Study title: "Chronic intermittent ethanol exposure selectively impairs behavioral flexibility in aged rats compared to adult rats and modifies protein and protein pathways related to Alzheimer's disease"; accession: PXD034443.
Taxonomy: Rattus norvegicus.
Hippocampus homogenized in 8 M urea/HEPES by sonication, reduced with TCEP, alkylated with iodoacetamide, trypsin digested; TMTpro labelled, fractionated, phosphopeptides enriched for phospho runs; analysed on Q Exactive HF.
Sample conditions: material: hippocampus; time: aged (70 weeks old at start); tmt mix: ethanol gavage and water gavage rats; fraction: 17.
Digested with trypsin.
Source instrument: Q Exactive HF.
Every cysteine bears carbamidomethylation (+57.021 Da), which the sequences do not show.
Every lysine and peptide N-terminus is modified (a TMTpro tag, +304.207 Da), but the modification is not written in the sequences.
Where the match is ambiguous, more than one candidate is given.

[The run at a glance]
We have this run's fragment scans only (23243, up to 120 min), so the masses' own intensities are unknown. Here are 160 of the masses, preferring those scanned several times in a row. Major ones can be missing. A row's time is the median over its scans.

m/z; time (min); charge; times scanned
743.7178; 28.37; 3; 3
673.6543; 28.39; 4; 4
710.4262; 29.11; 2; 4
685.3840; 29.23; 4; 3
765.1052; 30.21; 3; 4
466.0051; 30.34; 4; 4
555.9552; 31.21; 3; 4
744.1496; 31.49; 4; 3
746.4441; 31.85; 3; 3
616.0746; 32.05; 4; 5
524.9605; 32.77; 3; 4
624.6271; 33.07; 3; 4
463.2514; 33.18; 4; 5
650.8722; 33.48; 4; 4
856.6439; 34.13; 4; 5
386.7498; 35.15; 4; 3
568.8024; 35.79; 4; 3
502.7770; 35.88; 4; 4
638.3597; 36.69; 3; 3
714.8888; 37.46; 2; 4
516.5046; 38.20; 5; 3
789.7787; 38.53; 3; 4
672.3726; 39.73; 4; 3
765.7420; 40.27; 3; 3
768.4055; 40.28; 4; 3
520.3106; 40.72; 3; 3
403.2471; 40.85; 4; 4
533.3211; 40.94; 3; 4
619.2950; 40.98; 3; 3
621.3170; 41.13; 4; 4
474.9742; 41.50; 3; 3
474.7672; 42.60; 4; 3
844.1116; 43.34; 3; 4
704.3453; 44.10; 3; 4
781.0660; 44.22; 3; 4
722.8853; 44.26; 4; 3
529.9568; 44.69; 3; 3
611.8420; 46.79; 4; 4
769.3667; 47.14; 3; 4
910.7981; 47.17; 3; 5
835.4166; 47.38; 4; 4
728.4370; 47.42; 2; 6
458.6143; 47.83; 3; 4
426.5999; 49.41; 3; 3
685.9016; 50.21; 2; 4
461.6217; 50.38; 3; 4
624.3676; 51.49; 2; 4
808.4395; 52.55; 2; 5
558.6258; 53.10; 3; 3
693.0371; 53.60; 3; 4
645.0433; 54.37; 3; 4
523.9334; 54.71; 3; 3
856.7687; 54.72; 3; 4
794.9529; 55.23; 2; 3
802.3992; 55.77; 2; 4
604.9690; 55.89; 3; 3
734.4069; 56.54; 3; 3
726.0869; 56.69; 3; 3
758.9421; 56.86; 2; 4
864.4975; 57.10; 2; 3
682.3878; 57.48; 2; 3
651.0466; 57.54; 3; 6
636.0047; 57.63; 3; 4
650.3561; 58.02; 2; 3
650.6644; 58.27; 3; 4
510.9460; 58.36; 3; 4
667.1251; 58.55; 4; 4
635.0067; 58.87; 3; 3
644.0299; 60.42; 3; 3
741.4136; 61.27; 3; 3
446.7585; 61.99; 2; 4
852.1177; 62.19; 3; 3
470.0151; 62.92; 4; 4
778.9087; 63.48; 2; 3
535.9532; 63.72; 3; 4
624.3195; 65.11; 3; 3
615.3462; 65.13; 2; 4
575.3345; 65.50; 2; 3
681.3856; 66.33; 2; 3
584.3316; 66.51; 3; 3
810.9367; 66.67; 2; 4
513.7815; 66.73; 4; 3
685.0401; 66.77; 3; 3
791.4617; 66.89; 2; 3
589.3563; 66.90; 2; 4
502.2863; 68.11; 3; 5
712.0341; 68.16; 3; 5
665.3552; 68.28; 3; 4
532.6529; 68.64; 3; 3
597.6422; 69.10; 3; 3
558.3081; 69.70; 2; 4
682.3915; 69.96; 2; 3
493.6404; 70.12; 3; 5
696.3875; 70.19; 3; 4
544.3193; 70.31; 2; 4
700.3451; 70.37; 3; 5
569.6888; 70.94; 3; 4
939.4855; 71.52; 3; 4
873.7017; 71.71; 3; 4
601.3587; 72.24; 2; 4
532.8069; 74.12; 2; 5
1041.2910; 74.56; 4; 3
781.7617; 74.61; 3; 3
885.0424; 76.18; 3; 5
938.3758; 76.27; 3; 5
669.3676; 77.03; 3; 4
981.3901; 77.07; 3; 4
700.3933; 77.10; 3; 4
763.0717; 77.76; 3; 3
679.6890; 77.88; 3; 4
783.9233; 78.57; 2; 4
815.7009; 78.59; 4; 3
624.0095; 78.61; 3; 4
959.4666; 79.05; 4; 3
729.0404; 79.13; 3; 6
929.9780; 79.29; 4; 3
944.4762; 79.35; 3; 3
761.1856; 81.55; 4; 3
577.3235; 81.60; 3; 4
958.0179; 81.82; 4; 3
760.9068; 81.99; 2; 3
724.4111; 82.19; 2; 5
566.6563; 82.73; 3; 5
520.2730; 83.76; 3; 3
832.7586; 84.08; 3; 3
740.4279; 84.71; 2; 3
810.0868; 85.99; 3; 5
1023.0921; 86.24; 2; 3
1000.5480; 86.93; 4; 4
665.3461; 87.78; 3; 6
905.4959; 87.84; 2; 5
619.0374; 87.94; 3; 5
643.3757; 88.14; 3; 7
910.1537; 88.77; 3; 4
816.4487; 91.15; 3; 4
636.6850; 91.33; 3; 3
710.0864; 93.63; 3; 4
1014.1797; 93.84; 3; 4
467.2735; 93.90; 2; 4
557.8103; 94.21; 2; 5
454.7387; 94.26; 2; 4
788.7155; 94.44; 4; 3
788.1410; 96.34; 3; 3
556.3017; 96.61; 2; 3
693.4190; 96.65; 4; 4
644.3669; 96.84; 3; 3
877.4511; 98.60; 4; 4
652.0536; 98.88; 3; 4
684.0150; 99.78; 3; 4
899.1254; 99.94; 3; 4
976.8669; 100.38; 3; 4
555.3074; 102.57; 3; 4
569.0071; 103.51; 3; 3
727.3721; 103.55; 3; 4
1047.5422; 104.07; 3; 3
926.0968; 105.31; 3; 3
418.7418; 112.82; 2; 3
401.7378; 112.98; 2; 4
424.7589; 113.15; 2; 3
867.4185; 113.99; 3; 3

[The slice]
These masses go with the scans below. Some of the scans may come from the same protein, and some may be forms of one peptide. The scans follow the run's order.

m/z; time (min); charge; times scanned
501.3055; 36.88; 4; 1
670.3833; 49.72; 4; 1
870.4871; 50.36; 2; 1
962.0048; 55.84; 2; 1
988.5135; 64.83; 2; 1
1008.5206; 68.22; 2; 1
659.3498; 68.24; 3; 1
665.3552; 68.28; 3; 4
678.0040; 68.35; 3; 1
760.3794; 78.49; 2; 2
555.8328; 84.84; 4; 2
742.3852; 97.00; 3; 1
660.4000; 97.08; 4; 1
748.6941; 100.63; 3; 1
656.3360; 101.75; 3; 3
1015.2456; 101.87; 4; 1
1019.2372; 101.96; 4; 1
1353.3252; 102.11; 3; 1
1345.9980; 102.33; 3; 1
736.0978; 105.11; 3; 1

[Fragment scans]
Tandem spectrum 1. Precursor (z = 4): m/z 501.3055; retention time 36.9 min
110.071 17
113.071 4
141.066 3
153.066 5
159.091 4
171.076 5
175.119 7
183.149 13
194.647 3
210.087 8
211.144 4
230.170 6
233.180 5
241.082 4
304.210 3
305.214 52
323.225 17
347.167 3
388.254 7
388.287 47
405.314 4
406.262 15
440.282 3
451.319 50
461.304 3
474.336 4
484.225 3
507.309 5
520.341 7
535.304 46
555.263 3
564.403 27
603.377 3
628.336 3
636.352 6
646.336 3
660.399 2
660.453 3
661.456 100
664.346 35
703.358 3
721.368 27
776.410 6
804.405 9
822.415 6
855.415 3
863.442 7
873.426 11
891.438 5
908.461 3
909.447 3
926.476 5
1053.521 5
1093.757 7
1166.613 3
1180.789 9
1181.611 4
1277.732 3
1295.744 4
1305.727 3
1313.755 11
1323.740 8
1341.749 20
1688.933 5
Best match: TEEGTSKPLK
Estimated confidence: confident
Annotated peaks:
  451.319 y1
  564.403 y2
  661.456 y3
  1093.757 y4
  1180.789 y5
  406.262 b1
  535.304 b2
  664.346 b3
  721.368 b4
  822.415 b5
  909.447 b6
  1341.749 b7
  646.336 b3-H2O
  703.358 b4-H2O
  804.405 b5-H2O
  891.438 b6-H2O
  1323.740 b7-H2O
  507.309 a2
  636.352 a3
  1313.755 a7
  183.149 int. PL-CO
  211.144 int. PL
  520.341 int. SK
  305.214 intact tag

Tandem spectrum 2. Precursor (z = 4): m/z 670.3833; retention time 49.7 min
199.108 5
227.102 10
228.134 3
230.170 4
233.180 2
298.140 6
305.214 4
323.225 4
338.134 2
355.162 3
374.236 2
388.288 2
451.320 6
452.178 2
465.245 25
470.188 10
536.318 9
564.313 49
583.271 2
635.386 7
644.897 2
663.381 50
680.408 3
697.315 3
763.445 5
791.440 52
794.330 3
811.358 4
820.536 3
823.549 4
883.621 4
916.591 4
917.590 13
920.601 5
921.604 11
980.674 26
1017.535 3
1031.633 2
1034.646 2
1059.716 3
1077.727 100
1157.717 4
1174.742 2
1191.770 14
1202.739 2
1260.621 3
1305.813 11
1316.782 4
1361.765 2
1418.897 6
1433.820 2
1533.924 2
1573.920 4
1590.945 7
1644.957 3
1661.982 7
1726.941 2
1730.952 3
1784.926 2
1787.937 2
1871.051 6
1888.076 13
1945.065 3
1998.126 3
Best match: CVVQPEAGDLNNPPKK
Estimated confidence: confident
Annotated peaks:
  451.320 y1
  883.621 y2
  980.674 y3
  1077.727 y4
  1191.770 y5
  1305.813 y6
  1418.897 y7
  1533.924 y8
  1590.945 y9
  1661.982 y10
  1888.076 y12
  465.245 b1
  564.313 b2
  663.381 b3
  791.440 b4
  1017.535 b6
  1260.621 b9
  1059.716 y4-H2O
  1174.742 y5-NH3
  644.897 y6-NH3++
  1573.920 y9-NH3
  1644.957 y10-NH3
  1871.051 y12-NH3
  1998.126 y13-H2O
  536.318 a2
  635.386 a3
  763.445 a4
  199.108 int. PE-CO
  227.102 int. PE
  228.134 int. VQ
  298.140 int. PEA
  355.162 int. QPE
  470.188 int. PEAGD
  583.271 int. PEAGDL
  305.214 intact tag

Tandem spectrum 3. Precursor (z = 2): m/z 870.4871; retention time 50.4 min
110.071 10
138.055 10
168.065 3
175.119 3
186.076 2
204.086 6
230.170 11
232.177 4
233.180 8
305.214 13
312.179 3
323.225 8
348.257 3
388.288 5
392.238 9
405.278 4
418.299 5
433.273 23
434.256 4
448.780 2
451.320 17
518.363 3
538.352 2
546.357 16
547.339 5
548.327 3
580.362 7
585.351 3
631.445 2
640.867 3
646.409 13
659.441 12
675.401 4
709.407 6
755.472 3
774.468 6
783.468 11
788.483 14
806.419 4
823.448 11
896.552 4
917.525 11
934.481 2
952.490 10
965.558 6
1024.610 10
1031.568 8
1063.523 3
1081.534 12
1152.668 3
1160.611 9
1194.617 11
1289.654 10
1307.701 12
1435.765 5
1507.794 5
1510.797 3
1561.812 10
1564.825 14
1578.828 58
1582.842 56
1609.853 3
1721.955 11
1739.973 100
Best match: QLLEENEEK
Estimated confidence: confident
Annotated peaks:
  451.320 y1
  580.362 y2
  709.407 y3
  823.448 y4
  952.490 y5
  1081.534 y6
  1194.617 y7
  1307.701 y8
  433.273 b1
  546.357 b2
  659.441 b3
  788.483 b4
  917.525 b5
  1031.568 b6
  1160.611 b7
  1289.654 b8
  806.419 y4-NH3
  934.481 y5-H2O
  1063.523 y6-H2O
  405.278 a1
  518.363 a2
  631.445 a3
  1739.973 p
  305.214 intact tag

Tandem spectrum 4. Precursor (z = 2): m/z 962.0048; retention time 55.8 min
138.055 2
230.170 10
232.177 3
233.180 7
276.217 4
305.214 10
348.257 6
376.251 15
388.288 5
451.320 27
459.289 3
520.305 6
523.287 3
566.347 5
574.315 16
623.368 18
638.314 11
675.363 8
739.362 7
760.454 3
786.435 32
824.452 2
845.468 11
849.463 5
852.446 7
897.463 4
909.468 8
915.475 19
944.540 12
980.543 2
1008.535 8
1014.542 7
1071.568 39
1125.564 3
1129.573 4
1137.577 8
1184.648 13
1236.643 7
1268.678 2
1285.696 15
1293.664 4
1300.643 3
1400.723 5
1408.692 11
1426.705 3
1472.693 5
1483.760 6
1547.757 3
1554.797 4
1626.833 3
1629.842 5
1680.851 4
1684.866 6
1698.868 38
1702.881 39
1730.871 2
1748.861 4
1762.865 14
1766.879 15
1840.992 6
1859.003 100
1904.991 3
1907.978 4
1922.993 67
Best match: AM[Oxidation]DTLGVEYGDK
Estimated confidence: confident
Annotated peaks:
  451.320 y1
  566.347 y2
  623.368 y3
  786.435 y4
  915.475 y5
  1014.542 y6
  1071.568 y7
  1184.648 y8
  1285.696 y9
  1400.723 y10
  1547.757 y11
  376.251 b1
  523.287 b2
  638.314 b3
  739.362 b4
  852.446 b5
  909.468 b6
  1008.535 b7
  1137.577 b8
  1300.643 b9
  1472.693 b11
  897.463 y5-H2O
  1268.678 y9-NH3
  1483.760 y11-CH4SO
  459.289 b2-CH4SO
  574.315 b3-CH4SO
  675.363 b4-CH4SO
  845.468 b6-CH4SO
  944.540 b7-CH4SO
  1236.643 b9-CH4SO
  1293.664 b10-CH4SO
  1408.692 b11-CH4SO
  348.257 a1
  824.452 a5
  980.543 a7
  1922.993 p
  305.214 intact tag

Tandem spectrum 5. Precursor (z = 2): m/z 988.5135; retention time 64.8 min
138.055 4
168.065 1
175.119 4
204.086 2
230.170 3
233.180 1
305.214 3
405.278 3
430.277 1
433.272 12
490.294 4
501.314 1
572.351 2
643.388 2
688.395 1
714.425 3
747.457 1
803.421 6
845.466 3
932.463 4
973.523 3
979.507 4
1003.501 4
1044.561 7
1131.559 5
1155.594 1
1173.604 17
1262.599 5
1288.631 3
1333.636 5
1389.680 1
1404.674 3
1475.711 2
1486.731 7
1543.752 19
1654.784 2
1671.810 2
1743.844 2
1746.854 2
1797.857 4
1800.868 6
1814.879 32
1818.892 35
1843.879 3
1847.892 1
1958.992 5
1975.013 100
Best match: QGPTDEAQMAAAAALAR
Estimated confidence: confident
Annotated peaks:
  175.119 y1
  430.277 y4
  501.314 y5
  572.351 y6
  643.388 y7
  714.425 y8
  845.466 y9
  973.523 y10
  1044.561 y11
  1173.604 y12
  1288.631 y13
  1389.680 y14
  1486.731 y15
  1543.752 y16
  433.272 b1
  490.294 b2
  688.395 b4
  803.421 b5
  932.463 b6
  1003.501 b7
  1131.559 b8
  1262.599 b9
  1333.636 b10
  1404.674 b11
  1475.711 b12
  1155.594 y12-H2O
  405.278 a1
  979.507 p-H2O++
  305.214 intact tag

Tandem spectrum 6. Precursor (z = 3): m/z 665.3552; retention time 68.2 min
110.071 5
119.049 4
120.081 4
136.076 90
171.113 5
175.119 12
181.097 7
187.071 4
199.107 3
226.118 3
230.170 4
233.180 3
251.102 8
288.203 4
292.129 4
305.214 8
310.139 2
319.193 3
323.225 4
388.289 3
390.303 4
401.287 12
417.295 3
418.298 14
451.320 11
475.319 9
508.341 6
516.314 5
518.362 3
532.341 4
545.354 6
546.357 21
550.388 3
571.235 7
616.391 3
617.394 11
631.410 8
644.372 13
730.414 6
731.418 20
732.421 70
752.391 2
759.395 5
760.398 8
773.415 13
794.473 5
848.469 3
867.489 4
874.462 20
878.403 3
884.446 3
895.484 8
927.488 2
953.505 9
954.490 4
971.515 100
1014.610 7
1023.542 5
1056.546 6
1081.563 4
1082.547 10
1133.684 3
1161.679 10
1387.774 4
Best match: IGAADYQPTEQDILR
Estimated confidence: confident
Annotated peaks:
  175.119 y1
  288.203 y2
  401.287 y3
  516.314 y4
  644.372 y5
  773.415 y6
  874.462 y7
  971.515 y8
  418.298 b1
  475.319 b2
  546.357 b3
  617.394 b4
  732.421 b5
  895.484 b6
  1023.542 b7
  953.505 y8-H2O
  954.490 y8-NH3
  1081.563 y9-H2O
  1082.547 y9-NH3
  390.303 a1
  518.362 a3
  867.489 a6
  171.113 int. PT-CO
  181.097 int. PT-H2O
  187.071 int. AD
  199.107 int. PT
  226.118 int. QP
  292.129 int. YQ
  571.235 int. PTEQD
  136.076 imm Y
  305.214 intact tag

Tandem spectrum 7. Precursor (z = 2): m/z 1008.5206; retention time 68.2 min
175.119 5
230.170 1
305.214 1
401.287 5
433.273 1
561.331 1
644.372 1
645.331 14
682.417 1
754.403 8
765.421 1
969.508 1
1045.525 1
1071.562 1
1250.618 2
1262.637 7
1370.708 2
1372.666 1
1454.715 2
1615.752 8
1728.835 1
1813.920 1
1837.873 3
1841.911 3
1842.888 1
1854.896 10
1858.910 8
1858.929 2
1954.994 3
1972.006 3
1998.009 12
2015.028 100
Best match: IGAADYQPTEQDILR, carrying a sodium ion in place of a proton (+21.982 Da) at an undetermined site
Estimated confidence: possible
Annotated peaks:
  175.119 y1
  401.287 y3
  644.372 y5
  1262.637 y10
  754.403 b5
  1045.525 b7
  1372.666 b10
  1615.752 b12
  1728.835 b13
  1841.911 b14
  1813.920 a14
  305.214 intact tag

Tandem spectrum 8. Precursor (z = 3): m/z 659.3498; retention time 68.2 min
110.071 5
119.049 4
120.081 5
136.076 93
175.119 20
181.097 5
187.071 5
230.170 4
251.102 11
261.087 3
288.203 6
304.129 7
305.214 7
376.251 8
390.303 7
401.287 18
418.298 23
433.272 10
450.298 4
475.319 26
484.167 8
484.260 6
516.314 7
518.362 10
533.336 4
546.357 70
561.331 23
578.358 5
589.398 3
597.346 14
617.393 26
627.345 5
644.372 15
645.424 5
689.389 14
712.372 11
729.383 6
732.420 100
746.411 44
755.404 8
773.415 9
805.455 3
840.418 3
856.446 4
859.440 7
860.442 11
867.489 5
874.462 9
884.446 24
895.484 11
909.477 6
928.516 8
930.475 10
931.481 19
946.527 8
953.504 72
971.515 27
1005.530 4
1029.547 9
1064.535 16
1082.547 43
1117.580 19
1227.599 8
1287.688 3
Best match: no confident match

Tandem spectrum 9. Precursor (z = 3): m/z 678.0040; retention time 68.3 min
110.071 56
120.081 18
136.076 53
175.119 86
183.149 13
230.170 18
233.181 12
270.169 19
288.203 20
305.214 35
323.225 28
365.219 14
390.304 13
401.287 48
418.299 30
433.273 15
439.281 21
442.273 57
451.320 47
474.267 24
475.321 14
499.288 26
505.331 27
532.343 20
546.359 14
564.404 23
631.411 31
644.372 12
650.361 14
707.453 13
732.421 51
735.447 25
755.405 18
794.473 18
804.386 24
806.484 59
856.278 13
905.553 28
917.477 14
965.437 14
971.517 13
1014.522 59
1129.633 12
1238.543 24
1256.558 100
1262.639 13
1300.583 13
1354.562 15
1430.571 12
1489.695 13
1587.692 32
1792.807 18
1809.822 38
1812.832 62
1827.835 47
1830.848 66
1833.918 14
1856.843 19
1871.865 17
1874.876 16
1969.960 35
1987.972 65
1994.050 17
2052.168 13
Relative to scan 6, this peptide measures about 37.95 Da heavier. Recurring here: scan 6's b1, b2, b3, y1, y2, y3, y5 and y8.
Best match: IGAADYQPTEQDILR and a calcium ion in place of two protons (+37.947 Da), position not fixed by the fragments
Estimated confidence: probable
Annotated peaks:
  175.119 y1
  288.203 y2
  401.287 y3
  644.372 y5
  971.517 y8
  1262.639 y10
  418.299 b1
  475.321 b2
  546.359 b3
  499.288 y4-NH3
  755.405 y6-H2O
  390.304 a1
  136.076 imm Y
  305.214 intact tag

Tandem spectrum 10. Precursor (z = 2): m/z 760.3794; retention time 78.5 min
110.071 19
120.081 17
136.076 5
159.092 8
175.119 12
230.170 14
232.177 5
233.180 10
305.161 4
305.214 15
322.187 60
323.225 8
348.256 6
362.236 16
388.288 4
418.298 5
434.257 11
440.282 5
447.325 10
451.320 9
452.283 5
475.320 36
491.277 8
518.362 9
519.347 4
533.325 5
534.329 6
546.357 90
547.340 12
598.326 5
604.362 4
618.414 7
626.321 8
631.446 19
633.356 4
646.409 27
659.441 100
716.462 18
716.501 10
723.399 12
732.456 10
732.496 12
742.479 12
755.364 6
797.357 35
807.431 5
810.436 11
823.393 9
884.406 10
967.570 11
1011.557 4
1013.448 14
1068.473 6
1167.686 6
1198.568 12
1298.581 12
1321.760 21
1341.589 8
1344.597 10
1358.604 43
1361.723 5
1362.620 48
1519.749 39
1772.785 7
Best match: FGVDSWSDFR
Estimated confidence: confident
Annotated peaks:
  175.119 y1
  322.187 y2
  797.357 y6
  1068.473 y9
  452.283 b1
  723.399 b4
  810.436 b5
  1198.568 b8
  305.161 y2-NH3
  1519.749 p
  120.081 imm F
  159.092 imm W
  305.214 intact tag

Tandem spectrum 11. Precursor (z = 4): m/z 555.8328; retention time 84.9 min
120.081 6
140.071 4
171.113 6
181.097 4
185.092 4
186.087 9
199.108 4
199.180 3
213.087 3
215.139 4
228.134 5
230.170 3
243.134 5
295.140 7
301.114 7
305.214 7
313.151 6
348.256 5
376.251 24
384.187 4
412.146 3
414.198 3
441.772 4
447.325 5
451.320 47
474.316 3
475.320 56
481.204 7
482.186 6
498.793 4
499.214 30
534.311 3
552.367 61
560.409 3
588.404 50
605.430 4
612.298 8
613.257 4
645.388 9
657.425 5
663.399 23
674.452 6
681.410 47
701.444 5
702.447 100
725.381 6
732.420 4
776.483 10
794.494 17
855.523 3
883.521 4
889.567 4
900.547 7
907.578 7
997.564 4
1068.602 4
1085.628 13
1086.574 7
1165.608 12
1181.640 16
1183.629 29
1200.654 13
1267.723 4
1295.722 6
Best match: AVLNPTNADILIETK
Estimated confidence: confident
Annotated peaks:
  451.320 y1
  552.367 y2
  681.410 y3
  794.494 y4
  907.578 y5
  376.251 b1
  475.320 b2
  588.404 b3
  702.447 b4
  900.547 b6
  1085.628 b8
  1200.654 b9
  663.399 y3-H2O
  776.483 y4-H2O
  889.567 y5-H2O
  883.521 b6-NH3
  997.564 b7-NH3
  1068.602 b8-NH3
  1183.629 b9-NH3
  1295.722 b10-H2O
  348.256 a1
  447.325 a2
  560.409 a3
  674.452 a4
  171.113 int. PT-CO
  181.097 int. PT-H2O
  186.087 int. NA
  199.108 int. PT
  215.139 int. IE-CO
  228.134 int. LN
  243.134 int. IE
  295.140 int. NPT-H2O
  301.114 int. NAD
  313.151 int. NPT
  384.187 int. PTNA
  414.198 int. NADI
  499.214 int. PTNAD
  612.298 int. PTNADI
  305.214 intact tag

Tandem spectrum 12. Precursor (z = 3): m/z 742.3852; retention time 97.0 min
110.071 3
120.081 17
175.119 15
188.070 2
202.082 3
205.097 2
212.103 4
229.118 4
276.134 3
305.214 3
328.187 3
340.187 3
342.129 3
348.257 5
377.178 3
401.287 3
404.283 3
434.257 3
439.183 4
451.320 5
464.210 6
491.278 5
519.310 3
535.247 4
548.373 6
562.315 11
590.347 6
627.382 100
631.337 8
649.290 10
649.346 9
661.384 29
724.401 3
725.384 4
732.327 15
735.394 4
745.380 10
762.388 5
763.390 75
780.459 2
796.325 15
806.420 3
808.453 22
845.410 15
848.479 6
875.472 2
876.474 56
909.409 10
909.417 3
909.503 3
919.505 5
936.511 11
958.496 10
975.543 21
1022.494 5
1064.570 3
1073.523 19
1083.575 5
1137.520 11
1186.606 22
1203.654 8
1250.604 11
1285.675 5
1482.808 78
Best match: EGASNLVIDLIM[Oxidation]NASSDR
Estimated confidence: confident
Annotated peaks:
  175.119 y1
  377.178 y3
  464.210 y4
  535.247 y5
  649.290 y6
  796.325 y7
  909.409 y8
  1022.494 y9
  1137.520 y10
  1250.604 y11
  434.257 b1
  491.278 b2
  562.315 b3
  649.346 b4
  763.390 b5
  876.474 b6
  975.543 b7
  1203.654 b9
  732.327 y7-CH4SO
  845.410 y8-CH4SO
  958.496 y9-CH4SO
  1073.523 y10-CH4SO
  1186.606 y11-CH4SO
  1285.675 y12-CH4SO
  631.337 b4-H2O
  745.380 b5-H2O
  735.394 a5
  848.479 a6
  202.082 int. SN
  229.118 int. ID
  328.187 int. VID
  305.214 intact tag

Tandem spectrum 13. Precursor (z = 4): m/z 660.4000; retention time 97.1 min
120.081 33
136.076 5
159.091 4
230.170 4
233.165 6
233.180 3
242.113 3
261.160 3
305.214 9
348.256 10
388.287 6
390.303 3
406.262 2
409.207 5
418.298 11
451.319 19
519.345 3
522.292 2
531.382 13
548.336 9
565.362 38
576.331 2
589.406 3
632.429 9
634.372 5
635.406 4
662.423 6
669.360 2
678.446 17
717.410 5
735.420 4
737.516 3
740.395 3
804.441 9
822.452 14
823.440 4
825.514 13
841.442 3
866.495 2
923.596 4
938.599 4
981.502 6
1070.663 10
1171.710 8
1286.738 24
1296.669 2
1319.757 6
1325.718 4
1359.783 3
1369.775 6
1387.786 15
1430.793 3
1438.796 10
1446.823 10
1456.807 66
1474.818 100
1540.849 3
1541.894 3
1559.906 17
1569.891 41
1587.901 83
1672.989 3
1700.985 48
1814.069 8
Best match: KWFTDTSIILFLNK
Estimated confidence: confident
Annotated peaks:
  451.319 y1
  565.362 y2
  678.446 y3
  825.514 y4
  938.599 y5
  737.516 b1
  923.596 b2
  1070.663 b3
  1171.710 b4
  1286.738 b5
  1387.786 b6
  1474.818 b7
  1587.901 b8
  1700.985 b9
  1814.069 b10
  548.336 y2-NH3
  1369.775 b6-H2O
  1456.807 b7-H2O
  1569.891 b8-H2O
  1359.783 a6
  1446.823 a7
  1559.906 a8
  1672.989 a9
  233.165 int. LF-CO
  261.160 int. LF
  120.081 imm F
  159.091 imm W
  305.214 intact tag

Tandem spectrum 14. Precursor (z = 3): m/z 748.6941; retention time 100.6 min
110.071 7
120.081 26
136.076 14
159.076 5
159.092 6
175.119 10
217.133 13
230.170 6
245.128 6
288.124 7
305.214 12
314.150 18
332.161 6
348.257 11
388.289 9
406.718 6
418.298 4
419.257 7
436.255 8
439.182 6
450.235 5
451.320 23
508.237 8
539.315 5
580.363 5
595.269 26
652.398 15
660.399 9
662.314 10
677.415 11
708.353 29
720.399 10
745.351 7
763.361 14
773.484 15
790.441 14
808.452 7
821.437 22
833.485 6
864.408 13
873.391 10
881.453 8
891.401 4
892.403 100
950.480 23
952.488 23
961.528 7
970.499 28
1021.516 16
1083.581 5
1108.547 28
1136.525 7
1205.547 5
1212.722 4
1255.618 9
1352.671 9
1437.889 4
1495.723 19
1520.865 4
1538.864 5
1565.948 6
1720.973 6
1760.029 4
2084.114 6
Best match: ME[Dehydrated]DTEPFSAELLSAMMR
Estimated confidence: possible
Next best: MED[Dehydrated]TEPFSAELLSAMMR (possible)
The fragments leave the site open.
Annotated peaks, assuming the first:
  175.119 y1
  508.237 y4
  595.269 y5
  708.353 y6
  821.437 y7
  950.480 y8
  1021.516 y9
  1108.547 y10
  1255.618 y11
  1352.671 y12
  436.255 b1
  662.314 b3
  763.361 b4
  892.403 b5
  1136.525 b7
  745.351 b4-H2O
  1205.547 b8-H2O
  864.408 a5
  159.076 int. SA
  217.133 int. PF-CO
  245.128 int. PF
  314.150 int. PFS-H2O
  332.161 int. PFS
  120.081 imm F
  305.214 intact tag

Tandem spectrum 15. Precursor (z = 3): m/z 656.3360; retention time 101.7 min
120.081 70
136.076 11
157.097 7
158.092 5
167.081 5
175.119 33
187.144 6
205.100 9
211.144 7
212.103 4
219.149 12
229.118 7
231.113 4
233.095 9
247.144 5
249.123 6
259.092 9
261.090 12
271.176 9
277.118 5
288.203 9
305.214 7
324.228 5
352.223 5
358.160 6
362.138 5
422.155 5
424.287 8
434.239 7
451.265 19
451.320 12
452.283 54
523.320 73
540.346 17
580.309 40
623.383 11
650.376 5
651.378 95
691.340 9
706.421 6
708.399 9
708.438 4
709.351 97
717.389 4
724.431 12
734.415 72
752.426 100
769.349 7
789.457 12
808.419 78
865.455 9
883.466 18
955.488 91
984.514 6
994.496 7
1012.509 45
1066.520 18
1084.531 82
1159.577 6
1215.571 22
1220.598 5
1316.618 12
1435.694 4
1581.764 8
Best match: FAQTMEFVEEYLR
Estimated confidence: confident
Annotated peaks:
  175.119 y1
  288.203 y2
  451.265 y3
  580.309 y4
  709.351 y5
  808.419 y6
  955.488 y7
  1084.531 y8
  1215.571 y9
  1316.618 y10
  452.283 b1
  523.320 b2
  651.378 b3
  752.426 b4
  883.466 b5
  1012.509 b6
  1159.577 b7
  158.092 y1-NH3
  271.176 y2-NH3
  434.239 y3-NH3
  691.340 y5-H2O
  1066.520 y8-H2O
  734.415 b4-H2O
  865.455 b5-H2O
  994.496 b6-H2O
  424.287 a1
  623.383 a3
  724.431 a4
  984.514 a6
  205.100 int. TM-CO
  219.149 int. FV-CO
  229.118 int. VE
  233.095 int. TM
  247.144 int. FV
  249.123 int. EF-CO
  259.092 int. EE
  261.090 int. ME
  277.118 int. EF
  358.160 int. VEE
  362.138 int. TME
  422.155 int. EEY
  120.081 imm F
  136.076 imm Y
  305.214 intact tag

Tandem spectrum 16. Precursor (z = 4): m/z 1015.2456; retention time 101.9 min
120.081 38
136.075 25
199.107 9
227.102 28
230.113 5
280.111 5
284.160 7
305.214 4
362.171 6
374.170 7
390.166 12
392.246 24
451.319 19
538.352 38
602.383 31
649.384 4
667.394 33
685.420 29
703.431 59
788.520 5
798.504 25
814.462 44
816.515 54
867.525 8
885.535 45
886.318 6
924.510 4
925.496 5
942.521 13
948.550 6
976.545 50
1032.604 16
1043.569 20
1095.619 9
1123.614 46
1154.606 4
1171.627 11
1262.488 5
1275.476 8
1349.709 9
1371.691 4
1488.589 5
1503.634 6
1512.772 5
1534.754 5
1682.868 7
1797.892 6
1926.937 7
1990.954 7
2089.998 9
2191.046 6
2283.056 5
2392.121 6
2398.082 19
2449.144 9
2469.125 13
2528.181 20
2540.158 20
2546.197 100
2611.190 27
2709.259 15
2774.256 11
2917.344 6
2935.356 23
Best match: SPLTICFPEYPGSNTYEDAAAYIQTQFESK with a sodium ion in place of a proton (+21.982 Da) (unlocalised)
Estimated confidence: probable
Annotated peaks:
  451.319 y1
  538.352 y2
  667.394 y3
  814.462 y4
  942.521 y5
  1043.569 y6
  1171.627 y7
  1797.892 y13
  1926.937 y14
  2089.998 y15
  2191.046 y16
  2392.121 y18
  2449.144 y19
  2546.197 y20
  2709.259 y21
  2935.356 y23
  392.246 b1
  602.383 b3
  703.431 b4
  816.515 b5
  976.545 b6
  1123.614 b7
  1349.709 b9
  1512.772 b10
  2398.082 b18
  2469.125 b19
  2540.158 b20
  2611.190 b21
  2774.256 b22
  649.384 y3-H2O
  924.510 y5-H2O
  925.496 y5-NH3
  1154.606 y7-NH3
  2528.181 y20-H2O
  2917.344 y23-H2O
  685.420 b4-H2O
  798.504 b5-H2O
  788.520 a5
  948.550 a6
  1095.619 a7
  199.107 int. PE-CO
  227.102 int. PE
  230.113 int. QT
  374.170 int. FPE
  390.166 int. PEY
  120.081 imm F
  136.075 imm Y
  305.214 intact tag

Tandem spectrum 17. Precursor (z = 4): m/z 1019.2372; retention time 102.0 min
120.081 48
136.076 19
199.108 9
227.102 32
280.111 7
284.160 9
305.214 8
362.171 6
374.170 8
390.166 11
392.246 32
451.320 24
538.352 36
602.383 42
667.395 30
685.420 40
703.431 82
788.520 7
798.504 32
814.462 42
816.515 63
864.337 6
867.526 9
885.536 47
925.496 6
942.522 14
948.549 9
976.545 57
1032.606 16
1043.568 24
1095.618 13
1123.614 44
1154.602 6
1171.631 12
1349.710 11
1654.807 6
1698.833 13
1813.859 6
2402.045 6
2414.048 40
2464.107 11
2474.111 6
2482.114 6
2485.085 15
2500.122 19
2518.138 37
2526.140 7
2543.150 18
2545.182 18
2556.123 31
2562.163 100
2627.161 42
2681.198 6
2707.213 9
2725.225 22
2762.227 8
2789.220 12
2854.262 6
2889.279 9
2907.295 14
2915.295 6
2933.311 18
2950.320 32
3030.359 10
Against scan 16, the neutral mass is about 15.97 Da heavier. Recurring here: scan 16's b9, y1, y2, y3, y4, y5, y6 and y7. Shifted by that mass: scan 16's b18 to 2414.048, b19 to 2485.085, b20 to 2556.123, b21 to 2627.161, y13 to 1813.859.
Best match: SPLTICFPEYPGSNTYEDAAAYIQTQFESK and a calcium ion in place of two protons (+37.947 Da), position not fixed by the fragments
Estimated confidence: probable
Annotated peaks:
  451.320 y1
  538.352 y2
  667.395 y3
  814.462 y4
  942.522 y5
  1043.568 y6
  1171.631 y7
  1813.859 y13
  2562.163 y20
  2725.225 y21
  2854.262 y22
  392.246 b1
  602.383 b3
  703.431 b4
  816.515 b5
  976.545 b6
  1123.614 b7
  1349.710 b9
  2414.048 b18
  2485.085 b19
  2556.123 b20
  2627.161 b21
  925.496 y5-NH3
  1154.602 y7-NH3
  2707.213 y21-H2O
  2933.311 y23-H2O
  685.420 b4-H2O
  798.504 b5-H2O
  788.520 a5
  948.549 a6
  1095.618 a7
  199.108 int. PE-CO
  227.102 int. PE
  374.170 int. FPE
  390.166 int. PEY
  120.081 imm F
  136.076 imm Y
  305.214 intact tag

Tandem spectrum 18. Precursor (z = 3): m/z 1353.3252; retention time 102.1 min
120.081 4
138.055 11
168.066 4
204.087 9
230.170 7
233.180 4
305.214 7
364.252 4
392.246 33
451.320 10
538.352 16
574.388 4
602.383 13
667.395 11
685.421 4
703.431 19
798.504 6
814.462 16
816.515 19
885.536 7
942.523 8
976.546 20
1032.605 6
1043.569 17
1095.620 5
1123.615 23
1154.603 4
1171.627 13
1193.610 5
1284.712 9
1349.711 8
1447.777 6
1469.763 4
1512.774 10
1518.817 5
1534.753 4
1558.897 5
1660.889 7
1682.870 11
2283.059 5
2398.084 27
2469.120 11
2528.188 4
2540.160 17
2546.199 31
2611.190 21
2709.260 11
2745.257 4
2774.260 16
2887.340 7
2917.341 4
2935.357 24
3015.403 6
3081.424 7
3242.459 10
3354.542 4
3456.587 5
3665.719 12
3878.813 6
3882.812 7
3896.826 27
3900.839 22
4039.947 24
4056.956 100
The same neutral mass as scan 16, in a different charge state and at about the same time. A modification may sit on another residue here, which would move the fragments between the two sites. Shared peaks include scan 16's y3, y4, y5, y6, y7, y20, y21 and y23.
Best match: SPLTICFPEYPGSNTYEDAAAYIQTQFESK with a sodium ion in place of a proton (+21.982 Da) (unlocalised)
Estimated confidence: probable
Annotated peaks:
  451.320 y1
  538.352 y2
  667.395 y3
  814.462 y4
  942.523 y5
  1043.569 y6
  1171.627 y7
  1284.712 y8
  1447.777 y9
  1518.817 y10
  1660.889 y12
  2546.199 y20
  2709.260 y21
  2935.357 y23
  3242.459 y25
  3456.587 y27
  392.246 b1
  602.383 b3
  703.431 b4
  816.515 b5
  976.546 b6
  1123.615 b7
  1349.711 b9
  1512.774 b10
  2283.059 b17
  2398.084 b18
  2469.120 b19
  2540.160 b20
  2611.190 b21
  2774.260 b22
  2887.340 b23
  3015.403 b24
  1154.603 y7-NH3
  2528.188 y20-H2O
  2917.341 y23-H2O
  685.421 b4-H2O
  798.504 b5-H2O
  364.252 a1
  574.388 a3
  1095.620 a7
  120.081 imm F
  305.214 intact tag

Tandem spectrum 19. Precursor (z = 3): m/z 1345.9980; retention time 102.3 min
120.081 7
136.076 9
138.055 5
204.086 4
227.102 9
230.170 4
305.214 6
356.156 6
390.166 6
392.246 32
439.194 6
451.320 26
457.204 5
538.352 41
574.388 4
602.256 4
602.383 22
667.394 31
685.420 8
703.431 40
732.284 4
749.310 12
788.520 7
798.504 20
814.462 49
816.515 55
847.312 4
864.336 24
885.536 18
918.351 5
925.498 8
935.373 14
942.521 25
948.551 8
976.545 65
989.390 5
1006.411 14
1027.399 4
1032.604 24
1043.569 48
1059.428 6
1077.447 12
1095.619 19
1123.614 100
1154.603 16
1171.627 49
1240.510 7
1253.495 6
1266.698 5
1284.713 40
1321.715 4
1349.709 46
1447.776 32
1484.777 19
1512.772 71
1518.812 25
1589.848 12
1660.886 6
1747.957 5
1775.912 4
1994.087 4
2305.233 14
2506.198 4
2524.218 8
Relative to scan 16, the neutral mass is about 21.98 Da lighter. The peaks in common include scan 16's b10, y1, y2, y3, y4, y5, y6 and y7. Moved by the same mass: that scan's y13 to 1775.912, y20 to 2524.218.
Best match: SPLTICFPEYPGSNTYEDAAAYIQTQFESK
Estimated confidence: confident
Annotated peaks:
  451.320 y1
  538.352 y2
  667.394 y3
  814.462 y4
  942.521 y5
  1043.569 y6
  1171.627 y7
  1284.713 y8
  1447.776 y9
  1518.812 y10
  1589.848 y11
  1660.886 y12
  1775.912 y13
  2524.218 y20
  392.246 b1
  602.383 b3
  703.431 b4
  816.515 b5
  976.545 b6
  1123.614 b7
  1349.709 b9
  1512.772 b10
  925.498 y5-NH3
  1154.603 y7-NH3
  1266.698 y8-H2O
  2506.198 y20-H2O
  685.420 b4-H2O
  798.504 b5-H2O
  574.388 a3
  788.520 a5
  948.551 a6
  1095.619 a7
  1321.715 a9
  1484.777 a10
  227.102 int. PE
  356.156 int. PGSN
  390.166 int. PEY
  457.204 int. PGSNT
  120.081 imm F
  136.076 imm Y
  305.214 intact tag

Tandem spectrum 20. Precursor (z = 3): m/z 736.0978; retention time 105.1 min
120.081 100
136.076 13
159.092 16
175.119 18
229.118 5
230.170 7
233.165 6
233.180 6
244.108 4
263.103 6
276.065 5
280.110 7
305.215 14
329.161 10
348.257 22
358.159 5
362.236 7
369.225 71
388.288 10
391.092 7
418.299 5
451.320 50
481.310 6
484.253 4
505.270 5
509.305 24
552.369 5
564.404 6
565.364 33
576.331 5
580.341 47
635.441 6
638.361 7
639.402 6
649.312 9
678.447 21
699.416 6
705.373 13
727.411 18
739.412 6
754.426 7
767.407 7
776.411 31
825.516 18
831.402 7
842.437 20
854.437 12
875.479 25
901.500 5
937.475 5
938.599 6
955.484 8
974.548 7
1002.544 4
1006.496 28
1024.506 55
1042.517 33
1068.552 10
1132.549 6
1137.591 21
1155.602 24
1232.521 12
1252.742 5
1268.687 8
Compared with scan 13, the neutral mass is about 432.30 Da lighter. Recurring here: that scan's y1, y2, y3, y4 and y5. Moved by the same mass: scan 13's b3 to 638.361 (b2 here), b4 to 739.412 (b3 here), b5 to 854.437 (b4 here), b6 to 955.484 (b5 here), b7 to 1042.517 (b6 here).
Best match: WFTDTSIILFLNK
Estimated confidence: confident
Annotated peaks:
  451.320 y1
  565.364 y2
  678.447 y3
  825.516 y4
  938.599 y5
  638.361 b2
  739.412 b3
  854.437 b4
  955.484 b5
  1042.517 b6
  1155.602 b7
  1268.687 b8
  937.475 b5-H2O
  1024.506 b6-H2O
  1137.591 b7-H2O
  120.081 imm F
  159.092 imm W
  305.215 intact tag

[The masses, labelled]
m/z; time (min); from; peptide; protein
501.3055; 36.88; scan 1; TEEGTSKPLK; Itpr1
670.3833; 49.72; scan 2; CVVQPEAGDLNNPPKK; Itpr1
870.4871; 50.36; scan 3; QLLEENEEK; Itpr1
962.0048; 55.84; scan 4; AM[Oxidation]DTLGVEYGDK; Gnao1
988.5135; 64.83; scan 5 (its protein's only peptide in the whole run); QGPTDEAQMAAAAALAR; Ubxn6 (rests on one peptide)
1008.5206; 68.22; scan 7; IGAADYQPTEQDILR + a sodium ion in place of a proton (+21.982 Da) (site open) (only a guess); Gnao1, if the peptide is right
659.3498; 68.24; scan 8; unknown; -
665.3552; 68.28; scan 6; IGAADYQPTEQDILR; Gnao1
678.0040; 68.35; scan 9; IGAADYQPTEQDILR plus a calcium ion in place of two protons (+37.947 Da), site not determined; Gnao1
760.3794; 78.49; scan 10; FGVDSWSDFR; Peak1
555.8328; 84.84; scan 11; AVLNPTNADILIETK; Itpr1
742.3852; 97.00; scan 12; EGASNLVIDLIM[Oxidation]NASSDR; Itpr1
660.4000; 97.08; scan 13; KWFTDTSIILFLNK; a variant or close relative of Gnao1
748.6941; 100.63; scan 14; ME[Dehydrated]DTEPFSAELLSAMMR (site uncertain); Gnao1
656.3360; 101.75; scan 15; FAQTMEFVEEYLR; Itpr1
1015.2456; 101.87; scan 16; SPLTICFPEYPGSNTYEDAAAYIQTQFESK + a sodium ion in place of a proton (+21.982 Da) (site open); Gnao1
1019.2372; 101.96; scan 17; SPLTICFPEYPGSNTYEDAAAYIQTQFESK plus a calcium ion in place of two protons (+37.947 Da), site not determined; Gnao1
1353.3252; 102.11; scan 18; SPLTICFPEYPGSNTYEDAAAYIQTQFESK + a sodium ion in place of a proton (+21.982 Da) (site open); Gnao1
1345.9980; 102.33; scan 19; SPLTICFPEYPGSNTYEDAAAYIQTQFESK; Gnao1
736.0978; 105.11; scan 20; WFTDTSIILFLNK; a variant or close relative of Gnao1

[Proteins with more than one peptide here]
- Scans 1, 2, 3, 11, 12 and 15: 6 peptides of Inositol 1,4,5-trisphosphate-gated calcium channel ITPR1 (Itpr1, P29994). These scans cover residues 37-52, 655-669, 833-845, 1155-1164, 1662-1670 and 1802-1819 of its 2750 residues.
- Scans 4, 6, 9, 13, 14, 16, 17, 18, 19 and 20: 6 peptides of Guanine nucleotide-binding protein G(o) subunit alpha (Gnao1, P59215) or of its close relatives. Scan 7 may belong here too.